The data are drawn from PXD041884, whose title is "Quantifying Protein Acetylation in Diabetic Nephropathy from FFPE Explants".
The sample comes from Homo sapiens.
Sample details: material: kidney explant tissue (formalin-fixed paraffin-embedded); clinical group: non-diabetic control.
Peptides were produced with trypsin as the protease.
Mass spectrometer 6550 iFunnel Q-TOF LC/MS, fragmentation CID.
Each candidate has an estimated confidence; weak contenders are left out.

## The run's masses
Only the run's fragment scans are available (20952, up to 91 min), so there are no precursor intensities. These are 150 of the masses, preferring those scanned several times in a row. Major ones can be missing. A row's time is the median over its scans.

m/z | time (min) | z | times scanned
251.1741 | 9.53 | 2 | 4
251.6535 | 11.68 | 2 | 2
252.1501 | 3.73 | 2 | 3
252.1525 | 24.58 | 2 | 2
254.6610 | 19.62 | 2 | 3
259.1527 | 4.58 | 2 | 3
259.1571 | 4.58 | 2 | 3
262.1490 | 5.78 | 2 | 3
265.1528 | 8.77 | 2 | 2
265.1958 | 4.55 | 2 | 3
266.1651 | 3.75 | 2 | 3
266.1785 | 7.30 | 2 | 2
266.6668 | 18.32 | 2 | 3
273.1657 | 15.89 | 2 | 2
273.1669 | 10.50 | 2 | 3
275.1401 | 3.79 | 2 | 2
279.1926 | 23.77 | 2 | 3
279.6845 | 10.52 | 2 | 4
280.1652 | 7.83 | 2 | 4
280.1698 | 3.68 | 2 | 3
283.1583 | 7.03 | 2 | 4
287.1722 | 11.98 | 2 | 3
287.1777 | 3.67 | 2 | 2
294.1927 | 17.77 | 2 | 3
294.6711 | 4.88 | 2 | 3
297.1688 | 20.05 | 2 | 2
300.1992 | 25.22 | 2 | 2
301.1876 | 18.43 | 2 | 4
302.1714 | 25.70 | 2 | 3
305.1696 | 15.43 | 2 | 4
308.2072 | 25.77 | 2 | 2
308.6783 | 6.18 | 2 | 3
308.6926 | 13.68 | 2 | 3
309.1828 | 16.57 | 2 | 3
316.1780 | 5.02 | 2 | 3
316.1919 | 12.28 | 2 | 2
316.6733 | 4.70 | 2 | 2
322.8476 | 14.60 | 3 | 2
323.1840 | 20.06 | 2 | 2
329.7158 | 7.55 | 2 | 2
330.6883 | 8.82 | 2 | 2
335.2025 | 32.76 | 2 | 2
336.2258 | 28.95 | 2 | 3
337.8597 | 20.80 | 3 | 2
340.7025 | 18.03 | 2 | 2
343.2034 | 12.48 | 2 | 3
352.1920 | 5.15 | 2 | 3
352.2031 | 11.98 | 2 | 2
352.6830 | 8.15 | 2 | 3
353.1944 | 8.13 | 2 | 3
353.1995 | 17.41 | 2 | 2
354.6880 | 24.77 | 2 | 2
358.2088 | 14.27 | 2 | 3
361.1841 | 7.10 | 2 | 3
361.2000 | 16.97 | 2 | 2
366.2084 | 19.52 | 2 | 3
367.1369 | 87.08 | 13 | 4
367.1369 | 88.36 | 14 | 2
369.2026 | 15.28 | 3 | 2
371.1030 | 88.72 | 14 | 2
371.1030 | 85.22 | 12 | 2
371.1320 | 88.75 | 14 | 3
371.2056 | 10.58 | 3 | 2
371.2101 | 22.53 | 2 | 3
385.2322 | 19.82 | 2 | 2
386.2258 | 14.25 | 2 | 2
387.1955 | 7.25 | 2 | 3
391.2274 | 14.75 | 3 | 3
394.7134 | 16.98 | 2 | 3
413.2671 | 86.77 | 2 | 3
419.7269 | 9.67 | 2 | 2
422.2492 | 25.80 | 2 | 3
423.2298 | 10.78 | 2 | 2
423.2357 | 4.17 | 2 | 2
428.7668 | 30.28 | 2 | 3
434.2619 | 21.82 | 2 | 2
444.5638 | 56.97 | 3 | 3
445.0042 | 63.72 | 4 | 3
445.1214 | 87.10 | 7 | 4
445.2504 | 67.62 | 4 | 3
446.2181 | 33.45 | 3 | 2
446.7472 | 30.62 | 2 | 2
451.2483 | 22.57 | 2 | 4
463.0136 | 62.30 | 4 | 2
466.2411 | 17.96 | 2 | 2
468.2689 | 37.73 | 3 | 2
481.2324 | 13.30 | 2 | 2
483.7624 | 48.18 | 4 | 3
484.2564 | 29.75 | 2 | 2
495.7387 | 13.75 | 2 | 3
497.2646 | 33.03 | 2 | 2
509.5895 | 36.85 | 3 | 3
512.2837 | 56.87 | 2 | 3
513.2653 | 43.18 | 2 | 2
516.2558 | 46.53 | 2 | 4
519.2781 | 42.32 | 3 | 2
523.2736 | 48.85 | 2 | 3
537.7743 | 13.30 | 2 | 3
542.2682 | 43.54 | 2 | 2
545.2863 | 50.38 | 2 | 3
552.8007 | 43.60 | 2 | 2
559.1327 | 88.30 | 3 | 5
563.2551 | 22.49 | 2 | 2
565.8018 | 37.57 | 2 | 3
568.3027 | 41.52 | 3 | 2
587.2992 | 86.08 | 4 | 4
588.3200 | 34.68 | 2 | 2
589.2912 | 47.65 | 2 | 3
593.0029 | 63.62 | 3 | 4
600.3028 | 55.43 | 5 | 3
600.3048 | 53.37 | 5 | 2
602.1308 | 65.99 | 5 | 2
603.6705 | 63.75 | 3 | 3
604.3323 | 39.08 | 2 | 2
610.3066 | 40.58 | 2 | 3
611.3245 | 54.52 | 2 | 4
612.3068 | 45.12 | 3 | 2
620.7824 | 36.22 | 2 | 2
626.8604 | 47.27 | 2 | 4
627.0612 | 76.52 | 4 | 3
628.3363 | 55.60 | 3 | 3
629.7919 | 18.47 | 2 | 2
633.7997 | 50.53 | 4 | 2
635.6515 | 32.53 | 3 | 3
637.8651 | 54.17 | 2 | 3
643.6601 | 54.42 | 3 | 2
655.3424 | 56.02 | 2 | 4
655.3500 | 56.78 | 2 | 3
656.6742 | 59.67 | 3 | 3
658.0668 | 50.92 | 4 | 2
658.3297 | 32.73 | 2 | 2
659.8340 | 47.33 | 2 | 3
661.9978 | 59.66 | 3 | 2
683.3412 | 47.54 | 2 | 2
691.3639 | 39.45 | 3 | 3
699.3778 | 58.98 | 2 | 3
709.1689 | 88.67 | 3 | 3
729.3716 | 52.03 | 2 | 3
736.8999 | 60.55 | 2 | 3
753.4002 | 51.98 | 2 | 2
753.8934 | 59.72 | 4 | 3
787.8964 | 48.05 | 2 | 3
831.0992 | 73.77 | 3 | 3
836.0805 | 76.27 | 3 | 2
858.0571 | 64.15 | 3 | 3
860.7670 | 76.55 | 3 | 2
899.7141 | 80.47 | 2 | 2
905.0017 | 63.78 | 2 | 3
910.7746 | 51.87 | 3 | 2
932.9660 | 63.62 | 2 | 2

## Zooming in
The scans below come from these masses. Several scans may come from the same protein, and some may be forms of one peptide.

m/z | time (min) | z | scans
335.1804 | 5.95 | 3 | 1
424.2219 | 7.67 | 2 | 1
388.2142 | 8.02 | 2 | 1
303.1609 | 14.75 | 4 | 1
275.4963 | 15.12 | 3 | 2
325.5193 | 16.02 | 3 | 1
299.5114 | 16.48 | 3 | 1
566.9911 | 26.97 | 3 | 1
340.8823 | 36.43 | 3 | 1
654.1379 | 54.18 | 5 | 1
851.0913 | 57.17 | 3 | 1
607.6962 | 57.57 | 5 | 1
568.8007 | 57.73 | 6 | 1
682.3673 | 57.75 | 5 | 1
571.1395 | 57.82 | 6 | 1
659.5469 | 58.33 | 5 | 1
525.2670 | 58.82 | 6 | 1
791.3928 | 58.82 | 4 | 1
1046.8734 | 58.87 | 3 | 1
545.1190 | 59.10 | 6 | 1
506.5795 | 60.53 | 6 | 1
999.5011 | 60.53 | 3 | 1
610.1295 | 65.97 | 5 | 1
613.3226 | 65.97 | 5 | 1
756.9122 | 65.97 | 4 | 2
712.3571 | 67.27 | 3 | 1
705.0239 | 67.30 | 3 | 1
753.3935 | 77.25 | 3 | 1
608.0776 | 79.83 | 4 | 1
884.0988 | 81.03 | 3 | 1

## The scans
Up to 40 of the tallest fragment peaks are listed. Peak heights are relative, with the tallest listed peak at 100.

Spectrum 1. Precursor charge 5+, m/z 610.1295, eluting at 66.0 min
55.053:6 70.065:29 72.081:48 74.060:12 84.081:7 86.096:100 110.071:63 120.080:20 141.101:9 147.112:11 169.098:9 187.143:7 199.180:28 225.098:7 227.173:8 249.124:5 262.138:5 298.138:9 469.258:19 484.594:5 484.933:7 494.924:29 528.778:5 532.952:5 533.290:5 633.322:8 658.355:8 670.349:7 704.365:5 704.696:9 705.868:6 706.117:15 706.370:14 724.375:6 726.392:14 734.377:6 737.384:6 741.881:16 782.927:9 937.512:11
Marked peaks: nothing assigned
Call: no peptide assigned

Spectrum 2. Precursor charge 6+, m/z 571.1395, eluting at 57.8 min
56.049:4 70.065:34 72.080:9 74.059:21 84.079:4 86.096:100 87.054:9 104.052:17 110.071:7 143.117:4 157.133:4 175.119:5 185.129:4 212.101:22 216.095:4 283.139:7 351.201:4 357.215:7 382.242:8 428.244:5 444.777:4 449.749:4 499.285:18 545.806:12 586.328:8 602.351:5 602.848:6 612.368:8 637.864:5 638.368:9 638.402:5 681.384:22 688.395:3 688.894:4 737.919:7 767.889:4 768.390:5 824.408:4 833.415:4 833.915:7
Marked peaks: P immonium 70.065 | V immonium 72.080 | T immonium 74.059 | L/I immonium 86.096 | N immonium 87.054 | M immonium 104.052 | H immonium 110.071 | AL-CO internal 157.133 | y1 175.119 | AL internal 185.129 | PN internal 212.101 | TN internal 216.095 | PNA internal 283.139 | b7^2 357.215 | b4 428.244 | y7^2 444.777 | b9^2 449.749 | b5 499.285 | y9^2 545.806 | y16^3 586.328 | y10^2 602.351 | y10^2 isotope 602.848 | b6 612.368 | y11^2 637.864 | y5 638.402 | y12^2 681.384 | y13^2 737.919 | b15^2 767.889 | b15^2 isotope 768.390 | b16-H2O^2 824.408 | b16^2 833.415 | b16^2 isotope 833.915
Call: K[Methyl]VADALTNAVAHVDDMPNALSALSDLHAHK[Methyl]LR
Match confidence: 40%
From: Hemoglobin subunit alpha (HBA1, P69905) (or a close relative), if the peptide is right

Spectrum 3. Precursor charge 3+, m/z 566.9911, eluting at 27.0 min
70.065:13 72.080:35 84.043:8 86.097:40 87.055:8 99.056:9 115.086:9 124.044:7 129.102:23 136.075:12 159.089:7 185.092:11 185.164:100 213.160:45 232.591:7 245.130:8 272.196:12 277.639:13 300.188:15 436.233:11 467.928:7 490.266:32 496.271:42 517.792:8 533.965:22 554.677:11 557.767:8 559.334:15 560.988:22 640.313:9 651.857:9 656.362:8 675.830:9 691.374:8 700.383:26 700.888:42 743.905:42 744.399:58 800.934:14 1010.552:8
Marked peaks: P immonium 70.065 | V immonium 72.080 | L/I immonium 86.097 | N immonium 87.055 | y1-H2O 129.102 | W immonium 159.089 | SP internal 185.092 | a2 185.164 | b2 213.160 | a3 272.196 | b3 300.188 | y14^3 496.271 | y15^3 533.965 | precursor-H2O^3 560.988 | y12^2 651.857 | y13-H2O^2 691.374 | y13^2 700.383 | y13^2 isotope 700.888 | y14^2 743.905
Call: VLSPADK[Methyl]TNVKAAWGK
Match confidence: 15%
Close rivals: VLSPADKTNVK[Methyl]AAWGK (15%)
Localization is not certain.
From: Hemoglobin subunit alpha (HBA1, P69905) (or a close relative), if the peptide is right

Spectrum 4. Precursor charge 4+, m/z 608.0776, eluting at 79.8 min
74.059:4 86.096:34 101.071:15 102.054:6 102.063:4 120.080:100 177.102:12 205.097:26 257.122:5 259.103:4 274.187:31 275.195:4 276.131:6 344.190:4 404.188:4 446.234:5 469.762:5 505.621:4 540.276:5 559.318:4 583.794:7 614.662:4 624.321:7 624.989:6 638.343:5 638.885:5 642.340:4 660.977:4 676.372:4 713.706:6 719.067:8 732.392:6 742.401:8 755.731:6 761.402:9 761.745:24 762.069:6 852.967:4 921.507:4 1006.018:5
Marked peaks: L/I immonium 86.096 | Q immonium 101.071 | F immonium 120.080 | a2 177.102 | b2 205.097 | GAQ internal 257.122 | y2 274.187 | b3 276.131 | y6^2 344.190 | b4 404.188 | y4 446.234 | y10^2 540.276 | y5 559.318 | y11^2 583.794 | y17^3 614.662 | y18^3 638.343 | y14^2 732.392 | y21^3 742.401 | y22^3 761.402 | y16^2 852.967 | y17^2 921.507
Call: FGAQLAHIQALISGIEAQLGDVR with a sodium ion in place of a proton (+21.982 Da); the site is not settled
Match confidence: 90%
From: Keratin, type I cytoskeletal 19 (KRT19, P08727) (or a close relative)

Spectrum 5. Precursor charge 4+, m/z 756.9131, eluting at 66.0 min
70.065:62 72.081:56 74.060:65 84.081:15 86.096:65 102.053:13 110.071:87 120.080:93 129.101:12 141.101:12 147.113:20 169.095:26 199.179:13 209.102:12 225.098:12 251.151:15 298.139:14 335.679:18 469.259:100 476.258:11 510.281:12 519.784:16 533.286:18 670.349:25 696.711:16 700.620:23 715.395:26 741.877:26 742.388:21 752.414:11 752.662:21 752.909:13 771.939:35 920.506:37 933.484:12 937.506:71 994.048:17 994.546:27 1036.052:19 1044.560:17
Marked peaks: P immonium 70.065 | V immonium 72.081 | y1^2 74.060 | K-NH3 immonium 84.081 | L/I immonium 86.096 | E immonium 102.053 | H immonium 110.071 | F immonium 120.080 | y1-H2O 129.101 | PA-CO internal 141.101 | y1 147.113 | PA internal 169.095 | a2 199.179 | AH internal 209.102 | SH internal 225.098 | HL internal 251.151 | PAE internal 298.139 | y6^2 335.679 | y9^2 469.259 | PAVHA internal 476.258 | b9-H2O^2 510.281 | y10^2 519.784 | y5 533.286 | y6 670.349 | b19^3 696.711 | b13^2 715.395 | y14^2 741.877 | precursor-H2O^4 752.414 | precursor-NH3^4 752.662 | precursor-NH3^4 isotope 752.909 | b14^2 771.939 | b17^2 920.506 | y26^3 933.484 | y9 937.506 | b18^2 994.048 | y19^2 994.546 | y20-H2O^2 1036.052 | b19^2 1044.560
Call: LLSHC[Carbamidomethyl]LLVTLAAHLPAEFTPAVHASLDK
Match confidence: 90%
From: Hemoglobin subunit alpha (HBA1, P69905) (or a close relative)

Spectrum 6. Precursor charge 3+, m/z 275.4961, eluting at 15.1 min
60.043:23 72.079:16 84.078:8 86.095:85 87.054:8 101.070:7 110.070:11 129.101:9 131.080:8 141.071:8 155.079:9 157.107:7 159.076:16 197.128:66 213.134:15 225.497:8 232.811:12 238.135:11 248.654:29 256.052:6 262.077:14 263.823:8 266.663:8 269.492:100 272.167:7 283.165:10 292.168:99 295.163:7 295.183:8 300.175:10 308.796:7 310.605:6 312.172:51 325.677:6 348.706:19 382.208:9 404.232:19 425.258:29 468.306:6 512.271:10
Marked peaks: S immonium 60.043 | L/I immonium 86.095 | a1 101.070 | H immonium 110.070 | SA-CO internal 131.080 | y1-H2O 157.107 | SA internal 159.076 | y3^2 213.134 | y4^2 248.654 | precursor-H2O^3 269.492 | y5-H2O^2 283.165 | y5^2 292.168 | y2 312.172 | b6^2 325.677 | y6^2 348.706 | b4-H2O 382.208 | y3 425.258
Call: QLSALHR
Match confidence: 99%
From: Large ribosomal subunit protein eL15 (RPL15, P61313)

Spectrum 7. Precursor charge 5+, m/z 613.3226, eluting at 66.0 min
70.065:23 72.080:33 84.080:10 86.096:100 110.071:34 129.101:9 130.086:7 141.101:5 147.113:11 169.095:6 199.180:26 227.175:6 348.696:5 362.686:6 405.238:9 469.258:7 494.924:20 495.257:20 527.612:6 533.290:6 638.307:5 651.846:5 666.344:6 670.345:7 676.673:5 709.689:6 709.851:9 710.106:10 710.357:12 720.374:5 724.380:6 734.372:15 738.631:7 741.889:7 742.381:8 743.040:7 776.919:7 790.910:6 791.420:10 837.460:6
Marked peaks: nothing assigned
Call: unidentified

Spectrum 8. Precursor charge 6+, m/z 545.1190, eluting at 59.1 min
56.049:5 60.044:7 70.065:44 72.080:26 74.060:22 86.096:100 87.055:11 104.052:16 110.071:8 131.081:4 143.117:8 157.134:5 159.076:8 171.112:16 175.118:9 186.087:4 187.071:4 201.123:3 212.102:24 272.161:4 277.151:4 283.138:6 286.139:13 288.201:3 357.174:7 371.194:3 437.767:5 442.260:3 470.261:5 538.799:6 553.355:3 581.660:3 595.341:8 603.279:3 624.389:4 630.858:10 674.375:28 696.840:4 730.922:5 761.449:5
Marked peaks: S immonium 60.044 | P immonium 70.065 | V immonium 72.080 | T immonium 74.060 | L/I immonium 86.096 | N immonium 87.055 | M immonium 104.052 | H immonium 110.071 | SA-CO internal 131.081 | a2 143.117 | SA internal 159.076 | b2 171.112 | y1 175.118 | NA internal 186.087 | AD internal 187.071 | LS internal 201.123 | PN internal 212.102 | ALS internal 272.161 | PNA internal 283.138 | b3 286.139 | y2 288.201 | b4 357.174 | ADAL internal 371.194 | y7^2 437.767 | b5 470.261 | y9^2 538.799 | y4 553.355 | y16^3 581.660 | y10^2 595.341 | y5 624.389 | y11^2 630.858 | y12^2 674.375 | b14^2 696.840 | y13^2 730.922 | y6 761.449
Call: VADALTNAVAHVDDMPNALSALSDLHAHKLR
Match confidence: 99%
From: Hemoglobin subunit alpha (HBA1, P69905) (or a close relative)

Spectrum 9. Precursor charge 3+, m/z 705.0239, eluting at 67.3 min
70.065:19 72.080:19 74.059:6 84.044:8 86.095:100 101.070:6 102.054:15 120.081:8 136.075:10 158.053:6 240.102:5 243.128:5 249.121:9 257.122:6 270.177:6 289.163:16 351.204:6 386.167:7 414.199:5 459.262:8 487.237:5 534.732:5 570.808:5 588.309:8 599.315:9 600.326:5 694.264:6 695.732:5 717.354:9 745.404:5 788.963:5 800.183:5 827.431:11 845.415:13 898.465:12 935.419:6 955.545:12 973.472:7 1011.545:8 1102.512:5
Marked peaks: P immonium 70.065 | V immonium 72.080 | T immonium 74.059 | E-H2O immonium 84.044 | L/I immonium 86.095 | Q immonium 101.070 | E immonium 102.054 | QQ internal 257.122 | y2 289.163 | EQQ internal 386.167 | y7-H2O^2 414.199 | y4 459.262 | y8^2 487.237 | y5 588.309 | b6 599.315 | y6 717.354 | b8 827.431 | y7 845.415 | b9 898.465 | y8 973.472 | b10 1011.545 | y9 1102.512
Call: TPMGIVLDALEQQEEGINR
Match confidence: 99%
From: PRA1 family protein 3 (ARL6IP5, O75915)

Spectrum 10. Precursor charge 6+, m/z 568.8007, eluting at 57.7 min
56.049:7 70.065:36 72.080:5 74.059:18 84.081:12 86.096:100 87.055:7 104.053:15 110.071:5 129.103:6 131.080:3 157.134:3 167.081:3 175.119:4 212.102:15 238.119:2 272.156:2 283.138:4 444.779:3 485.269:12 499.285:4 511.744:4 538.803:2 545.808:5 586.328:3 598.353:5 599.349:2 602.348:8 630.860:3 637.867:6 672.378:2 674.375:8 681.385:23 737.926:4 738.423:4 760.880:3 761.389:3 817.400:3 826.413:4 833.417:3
Marked peaks: P immonium 70.065 | V immonium 72.080 | T immonium 74.059 | K-NH3 immonium 84.081 | L/I immonium 86.096 | N immonium 87.055 | M immonium 104.053 | H immonium 110.071 | y1 175.119 | PN internal 212.102 | PNA internal 283.138 | y7^2 444.779 | b5 485.269 | y9^2 545.808 | y16^3 586.328 | b6 598.353 | y10^2 602.348 | y11^2 637.867 | y12-H2O^2 672.378 | y12^2 681.385 | y13^2 737.926 | y13^2 isotope 738.423 | b15^2 760.880 | b15^2 isotope 761.389 | b16-H2O^2 817.400 | b16^2 826.413
Call: KVADALTNAVAHVDDMPNALSALSDLHAHK[Methyl]LR
Match confidence: 35%
From: Hemoglobin subunit alpha (HBA1, P69905) (or a close relative), if the peptide is right

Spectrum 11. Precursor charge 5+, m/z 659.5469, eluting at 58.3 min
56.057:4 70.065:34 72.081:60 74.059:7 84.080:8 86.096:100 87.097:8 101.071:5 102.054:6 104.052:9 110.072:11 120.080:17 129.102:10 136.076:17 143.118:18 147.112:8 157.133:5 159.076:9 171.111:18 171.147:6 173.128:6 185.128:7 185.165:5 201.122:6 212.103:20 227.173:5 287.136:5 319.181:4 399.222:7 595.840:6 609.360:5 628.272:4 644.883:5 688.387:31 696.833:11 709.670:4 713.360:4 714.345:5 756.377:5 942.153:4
Marked peaks: nothing assigned
Call: unknown

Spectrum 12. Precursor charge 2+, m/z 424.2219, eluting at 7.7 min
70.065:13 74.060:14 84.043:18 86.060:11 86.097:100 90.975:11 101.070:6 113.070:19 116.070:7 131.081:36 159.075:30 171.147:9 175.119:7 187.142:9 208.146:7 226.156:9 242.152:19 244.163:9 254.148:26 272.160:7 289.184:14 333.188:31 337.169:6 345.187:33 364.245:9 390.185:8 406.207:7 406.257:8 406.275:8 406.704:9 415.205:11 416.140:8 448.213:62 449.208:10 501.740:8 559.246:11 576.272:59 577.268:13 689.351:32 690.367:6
Marked peaks: T immonium 74.060 | Q-NH3 immonium 84.043 | L/I immonium 86.097 | Q immonium 101.070 | a2 131.081 | b2 159.075 | y1 175.119 | a3 244.163 | b3-H2O 254.148 | b3 272.160 | y3 333.188 | y6^2 345.187 | precursor-H2O^2 415.205 | y4 448.213 | y5-NH3 559.246 | y5 576.272 | y6 689.351
Call: GTLQDGTR
Match confidence: 90%
From: All-trans-retinol dehydrogenase [NAD(+)] ADH1B (ADH1B, P00325) (or a close relative)

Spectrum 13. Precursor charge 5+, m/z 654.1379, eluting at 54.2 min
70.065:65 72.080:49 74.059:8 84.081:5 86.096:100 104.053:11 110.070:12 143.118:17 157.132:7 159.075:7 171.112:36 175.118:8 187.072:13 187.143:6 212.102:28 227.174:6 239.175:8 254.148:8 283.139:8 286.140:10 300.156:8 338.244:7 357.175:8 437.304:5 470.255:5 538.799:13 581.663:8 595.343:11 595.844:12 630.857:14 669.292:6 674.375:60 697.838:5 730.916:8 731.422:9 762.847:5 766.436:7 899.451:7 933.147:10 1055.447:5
Marked peaks: P immonium 70.065 | V immonium 72.080 | T immonium 74.059 | K-NH3 immonium 84.081 | L/I immonium 86.096 | M immonium 104.053 | H immonium 110.070 | a2 143.118 | SA internal 159.075 | b2 171.112 | y1 175.118 | AD internal 187.072 | PN internal 212.102 | PNA internal 283.139 | b3 286.140 | DAL internal 300.156 | b4 357.175 | b5 470.255 | y9^2 538.799 | y16^3 581.663 | y10^2 595.343 | y10^2 isotope 595.844 | y11^2 630.857 | y12^2 674.375 | y13^2 730.916 | y13^2 isotope 731.422 | b15^2 762.847 | y14^2 766.436 | y25^3 899.451
Call: VADALTN[Deamidated]AVAHVDDMPNALSALSDLHAHKLR
Match confidence: 45%
Close rivals: VADALTNAVAHVDDMPN[Deamidated]ALSALSDLHAHKLR (30%); VADALTNAVAHVDDMPNALSALSDLHAHKLR picked at isotope +1 (5%)
From: Hemoglobin subunit alpha (HBA1, P69905) (or a close relative), if the peptide is right

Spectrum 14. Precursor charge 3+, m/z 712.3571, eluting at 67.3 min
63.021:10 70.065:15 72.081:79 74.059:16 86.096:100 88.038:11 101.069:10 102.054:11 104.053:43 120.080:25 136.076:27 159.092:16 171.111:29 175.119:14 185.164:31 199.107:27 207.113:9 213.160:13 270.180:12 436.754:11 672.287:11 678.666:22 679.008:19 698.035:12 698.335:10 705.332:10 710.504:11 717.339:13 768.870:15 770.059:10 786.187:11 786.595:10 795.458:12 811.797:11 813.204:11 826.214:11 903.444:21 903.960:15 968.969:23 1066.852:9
Marked peaks: nothing assigned
Call: none found

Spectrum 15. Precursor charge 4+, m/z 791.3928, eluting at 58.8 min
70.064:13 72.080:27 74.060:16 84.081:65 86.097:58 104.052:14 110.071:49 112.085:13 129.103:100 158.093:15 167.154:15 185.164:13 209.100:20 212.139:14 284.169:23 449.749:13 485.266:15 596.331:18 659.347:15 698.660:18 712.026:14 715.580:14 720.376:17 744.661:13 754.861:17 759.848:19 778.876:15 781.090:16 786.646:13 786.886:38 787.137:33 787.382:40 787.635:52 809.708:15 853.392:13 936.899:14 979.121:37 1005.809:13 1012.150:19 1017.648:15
Marked peaks: P immonium 70.064 | V immonium 72.080 | y1^2 74.060 | K-NH3 immonium 84.081 | L/I immonium 86.097 | M immonium 104.052 | H immonium 110.071 | y1-H2O 129.103 | AH internal 209.100 | y2 284.169 | b5 485.266 | b12^2 596.331 | y6 720.376 | precursor-H2O^4 786.886 | precursor-NH3^4 787.137 | precursor-NH3^4 isotope 787.382 | precursor-NH3^4 2nd isotope 787.635 | b25^3 853.392 | y17^2 936.899 | y28^3 979.121 | y29^3 1012.150
Call: KVADALTNAVAHVDDMPNALSALSDLHAHK with a potassium ion in place of a proton (+37.956 Da); the site is not settled
Match confidence: 40%
From: Hemoglobin subunit alpha (HBA1, P69905) (or a close relative), if the peptide is right

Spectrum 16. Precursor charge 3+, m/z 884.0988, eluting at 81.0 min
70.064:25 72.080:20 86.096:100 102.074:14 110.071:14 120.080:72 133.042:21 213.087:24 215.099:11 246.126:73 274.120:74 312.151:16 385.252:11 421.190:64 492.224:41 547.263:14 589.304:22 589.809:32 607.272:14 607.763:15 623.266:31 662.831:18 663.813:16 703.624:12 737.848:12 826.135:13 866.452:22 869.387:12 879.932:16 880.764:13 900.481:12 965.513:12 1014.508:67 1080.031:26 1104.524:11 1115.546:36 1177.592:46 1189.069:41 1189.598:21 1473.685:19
Marked peaks: P immonium 70.064 | V immonium 72.080 | L/I immonium 86.096 | F immonium 120.080 | a1 133.042 | PD internal 213.087 | DV internal 215.099 | a2 246.126 | b2 274.120 | PDV internal 312.151 | y3 385.252 | b3 421.190 | b4 492.224 | y11^2 589.304 | y11^2 isotope 589.809 | b5 623.266 | y12^2 662.831 | y8 866.452 | y9 965.513 | y19^2 1014.508 | y20^2 1080.031 | y21^2 1115.546 | y11 1177.592 | y22^2 1189.069 | b13 1473.685
Call: C[Carbamidomethyl]LFAMPETAIGLFPDVGGGYFLPR with a sodium ion in place of a proton (+21.982 Da); the site is not settled
Match confidence: 40%
From: 3-hydroxyisobutyryl-CoA hydrolase, mitochondrial (HIBCH, Q6NVY1), if the peptide is right

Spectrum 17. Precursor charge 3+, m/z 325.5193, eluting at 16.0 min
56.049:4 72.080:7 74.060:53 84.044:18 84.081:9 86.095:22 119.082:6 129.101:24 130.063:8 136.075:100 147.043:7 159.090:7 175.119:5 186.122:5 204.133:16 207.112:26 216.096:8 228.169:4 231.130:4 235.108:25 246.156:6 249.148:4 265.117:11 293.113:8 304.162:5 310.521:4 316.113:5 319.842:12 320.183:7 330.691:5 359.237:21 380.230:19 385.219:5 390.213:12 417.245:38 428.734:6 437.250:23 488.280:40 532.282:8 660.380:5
Marked peaks: V immonium 72.080 | y1^2 74.060 | K-NH3 immonium 84.081 | y1-H2O 129.101 | W immonium 159.090 | y2-H2O 186.122 | y2 204.133 | b2 216.096 | y4^2 231.130 | precursor-NH3^3 319.842 | y6^2 330.691 | y7^2 380.230 | y3 390.213 | y8-NH3^2 428.734 | y8^2 437.250 | y5 532.282 | y6 660.380
Call: TNVKAAWGK
Match confidence: 99%
From: Hemoglobin subunit alpha (HBA1, P69905) (or a close relative)

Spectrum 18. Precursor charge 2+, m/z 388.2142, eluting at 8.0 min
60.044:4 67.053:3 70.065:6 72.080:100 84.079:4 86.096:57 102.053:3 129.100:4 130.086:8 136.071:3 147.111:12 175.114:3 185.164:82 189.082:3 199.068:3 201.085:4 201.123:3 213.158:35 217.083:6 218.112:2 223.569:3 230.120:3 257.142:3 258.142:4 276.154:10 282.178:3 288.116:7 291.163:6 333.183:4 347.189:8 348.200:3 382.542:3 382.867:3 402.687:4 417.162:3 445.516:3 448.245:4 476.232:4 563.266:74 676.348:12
Marked peaks: S immonium 60.044 | V immonium 72.080 | K-NH3 immonium 84.079 | L/I immonium 86.096 | E immonium 102.053 | y1-H2O 129.100 | y1-NH3 130.086 | y1 147.111 | a2 185.164 | EA internal 201.085 | IS internal 201.123 | b2 213.158 | y2-H2O 258.142 | y2 276.154 | b3-H2O 282.178 | SEA internal 288.116 | y3 347.189 | SEAE internal 417.162 | y4 476.232 | y5 563.266 | y6 676.348
Call: VISEAEK
Match confidence: 99%
From: 3-hydroxyisobutyryl-CoA hydrolase, mitochondrial (HIBCH, Q6NVY1)

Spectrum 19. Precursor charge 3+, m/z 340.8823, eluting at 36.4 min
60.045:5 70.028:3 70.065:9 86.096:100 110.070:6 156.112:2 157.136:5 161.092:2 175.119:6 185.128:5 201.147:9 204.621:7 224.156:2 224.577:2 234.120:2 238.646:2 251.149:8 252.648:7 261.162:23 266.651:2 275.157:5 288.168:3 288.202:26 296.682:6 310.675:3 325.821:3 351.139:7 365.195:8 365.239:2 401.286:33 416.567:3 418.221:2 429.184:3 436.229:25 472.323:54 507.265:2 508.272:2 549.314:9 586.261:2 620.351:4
Marked peaks: L/I immonium 86.096 | H immonium 110.070 | y1 175.119 | AL internal 185.128 | y3^2 201.147 | b2 251.149 | b5-NH3^2 266.651 | b5^2 275.157 | y2 288.202 | b6^2 310.675 | b3 365.195 | y3 401.286 | b4-H2O 418.221 | b4 436.229 | y4 472.323 | b5 549.314 | b6 620.351
Call: LHNALALIR
Match confidence: 99%
From: Peroxisomal bifunctional enzyme (EHHADH, Q08426)

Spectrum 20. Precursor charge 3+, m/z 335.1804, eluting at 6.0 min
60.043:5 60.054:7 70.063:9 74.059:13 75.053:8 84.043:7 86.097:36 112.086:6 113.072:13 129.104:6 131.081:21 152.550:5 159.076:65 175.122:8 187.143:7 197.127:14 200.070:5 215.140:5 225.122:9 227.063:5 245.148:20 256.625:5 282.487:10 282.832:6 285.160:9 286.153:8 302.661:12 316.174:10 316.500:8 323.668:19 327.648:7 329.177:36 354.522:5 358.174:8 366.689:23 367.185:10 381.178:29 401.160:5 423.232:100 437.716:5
Marked peaks: T immonium 74.059 | Q-NH3 immonium 84.043 | L/I immonium 86.097 | R-NH3 immonium 112.086 | a2 131.081 | b2 159.076 | TL-CO internal 187.143 | TL-H2O internal 197.127 | TL internal 215.140 | y4^2 245.148 | y5^2 302.661 | y8^3 316.174 | precursor-H2O^3 329.177 | y6-NH3^2 358.174 | y6^2 366.689 | y7^2 423.232
Call: GTLQDGTRR
Match confidence: 99%
From: All-trans-retinol dehydrogenase [NAD(+)] ADH1B (ADH1B, P00325) (or a close relative)

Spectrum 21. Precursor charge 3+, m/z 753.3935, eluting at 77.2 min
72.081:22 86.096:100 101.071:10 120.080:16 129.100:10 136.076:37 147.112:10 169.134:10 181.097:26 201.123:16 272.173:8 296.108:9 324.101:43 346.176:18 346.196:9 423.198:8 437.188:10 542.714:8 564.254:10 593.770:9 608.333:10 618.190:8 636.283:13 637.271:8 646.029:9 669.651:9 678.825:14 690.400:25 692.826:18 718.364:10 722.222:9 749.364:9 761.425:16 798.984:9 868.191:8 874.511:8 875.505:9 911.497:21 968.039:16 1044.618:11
Marked peaks: L/I immonium 86.096 | Q immonium 101.071 | F immonium 120.080 | Y immonium 136.076 | y1 147.112 | a2 296.108 | b2 324.101 | b3 437.188 | y5 690.400 | y6 761.425 | y7 874.511 | y16^2 911.497 | y17^2 968.039 | y9 1044.618
Call: YC[Carbamidomethyl]IGLNETQLGIIAPFWLK plus a sodium ion in place of a proton (+21.982 Da), site not determined
Match confidence: 40%
From: Enoyl-CoA delta isomerase 1, mitochondrial (ECI1, P42126), if the peptide is right

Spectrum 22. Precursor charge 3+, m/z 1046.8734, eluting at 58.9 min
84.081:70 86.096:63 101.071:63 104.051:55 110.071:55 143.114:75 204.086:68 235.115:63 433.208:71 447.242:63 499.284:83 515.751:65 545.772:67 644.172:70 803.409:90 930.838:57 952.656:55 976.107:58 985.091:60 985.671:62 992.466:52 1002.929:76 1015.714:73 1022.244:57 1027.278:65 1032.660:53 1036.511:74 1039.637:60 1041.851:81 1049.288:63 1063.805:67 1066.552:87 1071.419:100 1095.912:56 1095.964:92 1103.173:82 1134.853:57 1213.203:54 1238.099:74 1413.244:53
Marked peaks: nothing assigned
Call: unassigned

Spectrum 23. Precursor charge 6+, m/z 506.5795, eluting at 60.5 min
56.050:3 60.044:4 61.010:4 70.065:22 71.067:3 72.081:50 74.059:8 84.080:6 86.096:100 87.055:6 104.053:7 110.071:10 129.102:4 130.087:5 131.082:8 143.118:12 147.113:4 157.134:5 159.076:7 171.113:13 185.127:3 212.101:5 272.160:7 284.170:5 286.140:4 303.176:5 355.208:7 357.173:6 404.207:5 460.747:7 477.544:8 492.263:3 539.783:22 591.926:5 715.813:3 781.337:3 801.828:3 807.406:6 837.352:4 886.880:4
Compared with scan 8, the neutral mass is about 231.24 Da lighter. Recurring here: scan 8's b2, b3 and b4.
Marked peaks: S immonium 60.044 | P immonium 70.065 | V immonium 72.081 | y1^2 74.059 | K-NH3 immonium 84.080 | L/I immonium 86.096 | N immonium 87.055 | M immonium 104.053 | H immonium 110.071 | y1-H2O 129.102 | y1-NH3 130.087 | SA-CO internal 131.082 | a2 143.118 | y1 147.113 | AL-CO internal 157.134 | SA internal 159.076 | b2 171.113 | AL internal 185.127 | PN internal 212.101 | ALS internal 272.160 | y2 284.170 | b3 286.140 | y5^2 303.176 | y3 355.208 | b4 357.173 | y7^2 404.207 | y8^2 460.747 | y4 492.263 | y10^2 539.783 | b14^2 715.813 | b15^2 781.337 | y7 807.406 | b17^2 886.880
Call: VADALTNAVAHVDDMPNALSALSDLHAHK plus a potassium ion in place of a proton (+37.956 Da), site not determined
Match confidence: 90%
From: Hemoglobin subunit alpha (HBA1, P69905) (or a close relative)

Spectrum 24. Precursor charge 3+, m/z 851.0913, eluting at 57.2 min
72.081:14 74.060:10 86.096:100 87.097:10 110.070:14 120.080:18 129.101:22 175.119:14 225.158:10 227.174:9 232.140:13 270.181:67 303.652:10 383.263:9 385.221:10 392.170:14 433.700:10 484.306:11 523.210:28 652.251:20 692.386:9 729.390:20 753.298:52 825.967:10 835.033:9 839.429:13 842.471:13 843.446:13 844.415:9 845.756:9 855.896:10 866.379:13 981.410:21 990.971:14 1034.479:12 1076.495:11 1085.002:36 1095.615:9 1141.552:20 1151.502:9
Marked peaks: V immonium 72.081 | T immonium 74.060 | L/I immonium 86.096 | L/I immonium isotope 87.097 | F immonium 120.080 | a2 129.101 | y1 175.119 | IL internal 227.174 | y2 232.140 | b3 270.181 | b4 383.263 | y3 392.170 | y7^2 433.700 | b5 484.306 | y4 523.210 | y5 652.251 | b15^2 729.390 | y6 753.298 | b8 842.471 | b17^2 843.446 | y7 866.379 | y8 981.410 | y18^2 990.971 | y19^2 1034.479 | y9-H2O 1076.495 | y20^2 1085.002 | b11 1095.615 | y21^2 1141.552 | y10 1151.502
Call: GVILTSDRPGVFSAGLDLTEMC[Carbamidomethyl]GR
Match confidence: 99%
From: Enoyl-CoA delta isomerase 1, mitochondrial (ECI1, P42126)

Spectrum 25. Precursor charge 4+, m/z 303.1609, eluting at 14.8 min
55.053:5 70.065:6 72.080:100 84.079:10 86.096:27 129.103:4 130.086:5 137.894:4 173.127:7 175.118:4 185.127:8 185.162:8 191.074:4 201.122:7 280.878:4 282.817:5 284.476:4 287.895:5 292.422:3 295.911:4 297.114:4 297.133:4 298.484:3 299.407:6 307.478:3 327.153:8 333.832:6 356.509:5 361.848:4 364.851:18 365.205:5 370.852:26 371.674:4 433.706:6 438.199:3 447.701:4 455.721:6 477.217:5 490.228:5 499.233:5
Marked peaks: nothing assigned
Call: no peptide assigned

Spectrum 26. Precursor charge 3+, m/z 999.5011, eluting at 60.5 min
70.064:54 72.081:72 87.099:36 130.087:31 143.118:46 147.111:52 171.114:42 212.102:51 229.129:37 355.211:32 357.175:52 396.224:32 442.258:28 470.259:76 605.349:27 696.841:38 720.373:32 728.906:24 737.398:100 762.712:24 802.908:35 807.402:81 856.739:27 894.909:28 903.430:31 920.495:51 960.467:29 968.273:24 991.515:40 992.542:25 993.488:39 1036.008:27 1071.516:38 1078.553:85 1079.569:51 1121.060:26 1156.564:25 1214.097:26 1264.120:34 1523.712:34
Relative to scan 23, this peptide measures about 37.95 Da lighter. Shared peaks include that scan's b2, b4, y1, y3 and y7. Shifted by that mass, divided by the ion's charge: scan 23's b14^2 to 696.841.
Marked peaks: P immonium 70.064 | V immonium 72.081 | y1-NH3 130.087 | a2 143.118 | y1 147.111 | b2 171.114 | PN internal 212.102 | y3 355.211 | b4 357.175 | PNAL internal 396.224 | b5 470.259 | y5 605.349 | b14^2 696.841 | y6 720.373 | y14^2 737.398 | y15^2 802.908 | y7 807.402 | b18-NH3^2 894.909 | b18^2 903.430 | y8 920.495 | y9 991.515 | precursor-H2O^3 993.488 | y19^2 1036.008 | y20^2 1071.516 | y10 1078.553 | y21^2 1121.060 | y22^2 1156.564 | y24^2 1264.120 | b15 1523.712
Call: VADALTNAVAHVDDMPNALSALSDLHAHK
Match confidence: 99%
From: Hemoglobin subunit alpha (HBA1, P69905) (or a close relative)

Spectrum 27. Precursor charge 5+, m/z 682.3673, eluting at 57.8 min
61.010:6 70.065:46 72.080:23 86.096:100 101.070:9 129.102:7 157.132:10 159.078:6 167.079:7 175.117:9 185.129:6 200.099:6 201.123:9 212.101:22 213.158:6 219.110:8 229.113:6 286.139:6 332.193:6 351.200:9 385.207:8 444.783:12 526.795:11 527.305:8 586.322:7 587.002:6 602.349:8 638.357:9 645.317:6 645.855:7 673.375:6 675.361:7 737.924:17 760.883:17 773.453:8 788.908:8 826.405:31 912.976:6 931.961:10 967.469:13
Marked peaks: P immonium 70.065 | V immonium 72.080 | L/I immonium 86.096 | AL-CO internal 157.132 | y1 175.117 | AL internal 185.129 | LS internal 201.123 | PN internal 212.101 | VAD internal 286.139 | y7^2 444.783 | y16^3 586.322 | y10^2 602.349 | b19^3 645.317 | b13^2 645.855 | y13^2 737.924 | b15^2 760.883 | y14^2 773.453 | b16^2 826.405 | b18^2 931.961 | b19^2 967.469
Call: KVADALTNAVAHVDDMPNALSALSDLHAHK[Methyl]LR
Match confidence: 30%
From: Hemoglobin subunit alpha (HBA1, P69905) (or a close relative), if the peptide is right

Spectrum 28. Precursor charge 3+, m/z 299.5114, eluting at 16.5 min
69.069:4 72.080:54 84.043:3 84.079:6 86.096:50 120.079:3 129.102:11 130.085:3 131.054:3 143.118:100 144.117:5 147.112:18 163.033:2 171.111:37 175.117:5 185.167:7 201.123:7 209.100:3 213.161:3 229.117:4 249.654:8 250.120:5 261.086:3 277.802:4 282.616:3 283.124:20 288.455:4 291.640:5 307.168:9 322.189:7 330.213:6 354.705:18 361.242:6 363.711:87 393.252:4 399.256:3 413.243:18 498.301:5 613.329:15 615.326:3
Marked peaks: V immonium 72.080 | K-NH3 immonium 84.079 | L/I immonium 86.096 | y1-H2O 129.102 | y1-NH3 130.085 | a2 143.118 | y1 147.112 | b2 171.111 | ID-CO internal 201.123 | ID internal 229.117 | y4^2 249.654 | y5^2 307.168 | y6-H2O^2 354.705 | y3 361.242 | y6^2 363.711 | y7^2 413.243 | y4 498.301 | y5 613.329
Call: AVIDHTIK
Match confidence: 99%
From: Peroxisomal bifunctional enzyme (EHHADH, Q08426)

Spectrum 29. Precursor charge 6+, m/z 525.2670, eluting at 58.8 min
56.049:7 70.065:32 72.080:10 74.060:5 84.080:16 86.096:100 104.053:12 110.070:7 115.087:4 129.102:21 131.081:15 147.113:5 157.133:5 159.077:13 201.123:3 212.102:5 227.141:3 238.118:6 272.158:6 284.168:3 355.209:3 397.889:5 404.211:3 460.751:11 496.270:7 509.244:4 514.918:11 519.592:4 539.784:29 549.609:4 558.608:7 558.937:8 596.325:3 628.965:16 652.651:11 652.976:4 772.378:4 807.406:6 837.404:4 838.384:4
Marked peaks: P immonium 70.065 | V immonium 72.080 | y1^2 74.060 | K-NH3 immonium 84.080 | L/I immonium 86.096 | M immonium 104.053 | H immonium 110.070 | y1-H2O 129.102 | SA-CO internal 131.081 | y1 147.113 | SA internal 159.077 | LS internal 201.123 | PN internal 212.102 | ALS internal 272.158 | y2 284.168 | y3 355.209 | b12^3 397.889 | y7^2 404.211 | y8^2 460.751 | y9^2 496.270 | b15^3 514.918 | y10^2 539.784 | b16^3 558.608 | b12^2 596.325 | b18^3 628.965 | b19^3 652.651 | y7 807.406 | b16^2 837.404
Call: KVADALTNAVAHVDDMPNALSALSDLHAHK + a sodium ion in place of a proton (+21.982 Da) (site open)
Match confidence: 40%
From: Hemoglobin subunit alpha (HBA1, P69905) (or a close relative), if the peptide is right

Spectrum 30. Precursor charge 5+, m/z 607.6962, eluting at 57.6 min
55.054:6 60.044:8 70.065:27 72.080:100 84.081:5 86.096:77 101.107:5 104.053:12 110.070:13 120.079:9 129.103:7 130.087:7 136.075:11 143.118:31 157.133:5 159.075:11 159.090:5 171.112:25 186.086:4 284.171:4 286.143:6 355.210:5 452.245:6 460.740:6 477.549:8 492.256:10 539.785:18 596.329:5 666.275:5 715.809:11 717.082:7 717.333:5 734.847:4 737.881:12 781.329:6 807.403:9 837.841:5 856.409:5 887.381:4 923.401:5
Marked peaks: S immonium 60.044 | P immonium 70.065 | V immonium 72.080 | K-NH3 immonium 84.081 | L/I immonium 86.096 | K immonium 101.107 | M immonium 104.053 | H immonium 110.070 | y1-H2O 129.103 | y1-NH3 130.087 | a2 143.118 | SA internal 159.075 | b2 171.112 | NA internal 186.086 | y2 284.171 | b3 286.143 | y3 355.210 | b5-H2O 452.245 | y10^2 539.785 | y11^2 596.329 | b14^2 715.809 | b15^2 781.329 | y7 807.403
Call: VADALTNAVAHVDDMPNALSALSDLHAHK + a potassium ion in place of a proton (+37.956 Da) (site open)
Match confidence: 40%
From: Hemoglobin subunit alpha (HBA1, P69905) (or a close relative), if the peptide is right

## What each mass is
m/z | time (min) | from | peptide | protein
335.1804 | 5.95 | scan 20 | GTLQDGTRR | ADH1B (or a close relative)
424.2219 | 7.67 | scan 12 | GTLQDGTR | ADH1B (or a close relative)
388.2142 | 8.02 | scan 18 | VISEAEK | HIBCH
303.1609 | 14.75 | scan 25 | unknown | -
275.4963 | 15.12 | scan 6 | QLSALHR | RPL15
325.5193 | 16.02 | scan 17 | TNVKAAWGK | HBA1 (or a close relative)
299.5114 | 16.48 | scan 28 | AVIDHTIK | EHHADH
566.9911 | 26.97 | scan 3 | VLSPADK[Methyl]TNVKAAWGK (only a guess) | HBA1 (or a close relative), if the peptide is right
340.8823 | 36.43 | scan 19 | LHNALALIR | EHHADH
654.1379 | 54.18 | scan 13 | VADALTN[Deamidated]AVAHVDDMPNALSALSDLHAHKLR (only a guess) | HBA1 (or a close relative), if the peptide is right
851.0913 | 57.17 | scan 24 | GVILTSDRPGVFSAGLDLTEMC[Carbamidomethyl]GR | ECI1
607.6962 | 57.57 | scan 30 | VADALTNAVAHVDDMPNALSALSDLHAHK plus a potassium ion in place of a proton (+37.956 Da), site not determined (only a guess) | HBA1 (or a close relative), if the peptide is right
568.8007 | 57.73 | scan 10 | KVADALTNAVAHVDDMPNALSALSDLHAHK[Methyl]LR (only a guess) | HBA1 (or a close relative), if the peptide is right
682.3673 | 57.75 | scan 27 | KVADALTNAVAHVDDMPNALSALSDLHAHK[Methyl]LR (only a guess) | HBA1 (or a close relative), if the peptide is right
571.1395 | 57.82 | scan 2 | K[Methyl]VADALTNAVAHVDDMPNALSALSDLHAHK[Methyl]LR (only a guess) | HBA1 (or a close relative), if the peptide is right
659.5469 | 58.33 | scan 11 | unknown | -
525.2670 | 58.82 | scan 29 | KVADALTNAVAHVDDMPNALSALSDLHAHK + a sodium ion in place of a proton (+21.982 Da) (site open) (only a guess) | HBA1 (or a close relative), if the peptide is right
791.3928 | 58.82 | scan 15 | KVADALTNAVAHVDDMPNALSALSDLHAHK with a potassium ion in place of a proton (+37.956 Da); the site is not settled (only a guess) | HBA1 (or a close relative), if the peptide is right
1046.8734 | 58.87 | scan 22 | unknown | -
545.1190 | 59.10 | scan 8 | VADALTNAVAHVDDMPNALSALSDLHAHKLR | HBA1 (or a close relative)
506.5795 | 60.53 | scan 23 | VADALTNAVAHVDDMPNALSALSDLHAHK and a potassium ion in place of a proton (+37.956 Da), position not fixed by the fragments | HBA1 (or a close relative)
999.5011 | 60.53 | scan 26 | VADALTNAVAHVDDMPNALSALSDLHAHK | HBA1 (or a close relative)
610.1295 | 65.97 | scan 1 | unknown | -
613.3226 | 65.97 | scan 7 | unknown | -
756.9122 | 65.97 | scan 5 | LLSHC[Carbamidomethyl]LLVTLAAHLPAEFTPAVHASLDK | HBA1 (or a close relative)
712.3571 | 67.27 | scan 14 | unknown | -
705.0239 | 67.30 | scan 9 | TPMGIVLDALEQQEEGINR | ARL6IP5
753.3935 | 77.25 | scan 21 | YC[Carbamidomethyl]IGLNETQLGIIAPFWLK, carrying a sodium ion in place of a proton (+21.982 Da) at an undetermined site (only a guess) | ECI1, if the peptide is right
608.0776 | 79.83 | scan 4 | FGAQLAHIQALISGIEAQLGDVR and a sodium ion in place of a proton (+21.982 Da), position not fixed by the fragments | KRT19 (or a close relative)
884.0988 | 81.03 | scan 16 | C[Carbamidomethyl]LFAMPETAIGLFPDVGGGYFLPR with a sodium ion in place of a proton (+21.982 Da) (unlocalised) (only a guess) | HIBCH, if the peptide is right

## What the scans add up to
- Scans 5, 8, 17, 23 and 26: 4 peptides of Hemoglobin subunit alpha (HBA1, P69905). These scans cover residues 9-17, 63-93 and 101-128 of its 142 residues. Scans 2, 3, 10, 13, 15, 27, 29 and 30 may belong here too.
- Scans 12 and 20: 2 peptides of All-trans-retinol dehydrogenase [NAD(+)] ADH1B (ADH1B, P00325). These scans cover residues 122-130 of its 375 residues. Each could also come from a close relative.
- Scans 19 and 28: 2 peptides of Peroxisomal bifunctional enzyme (EHHADH, Q08426). These scans cover residues 7-15 and 39-46 of its 723 residues.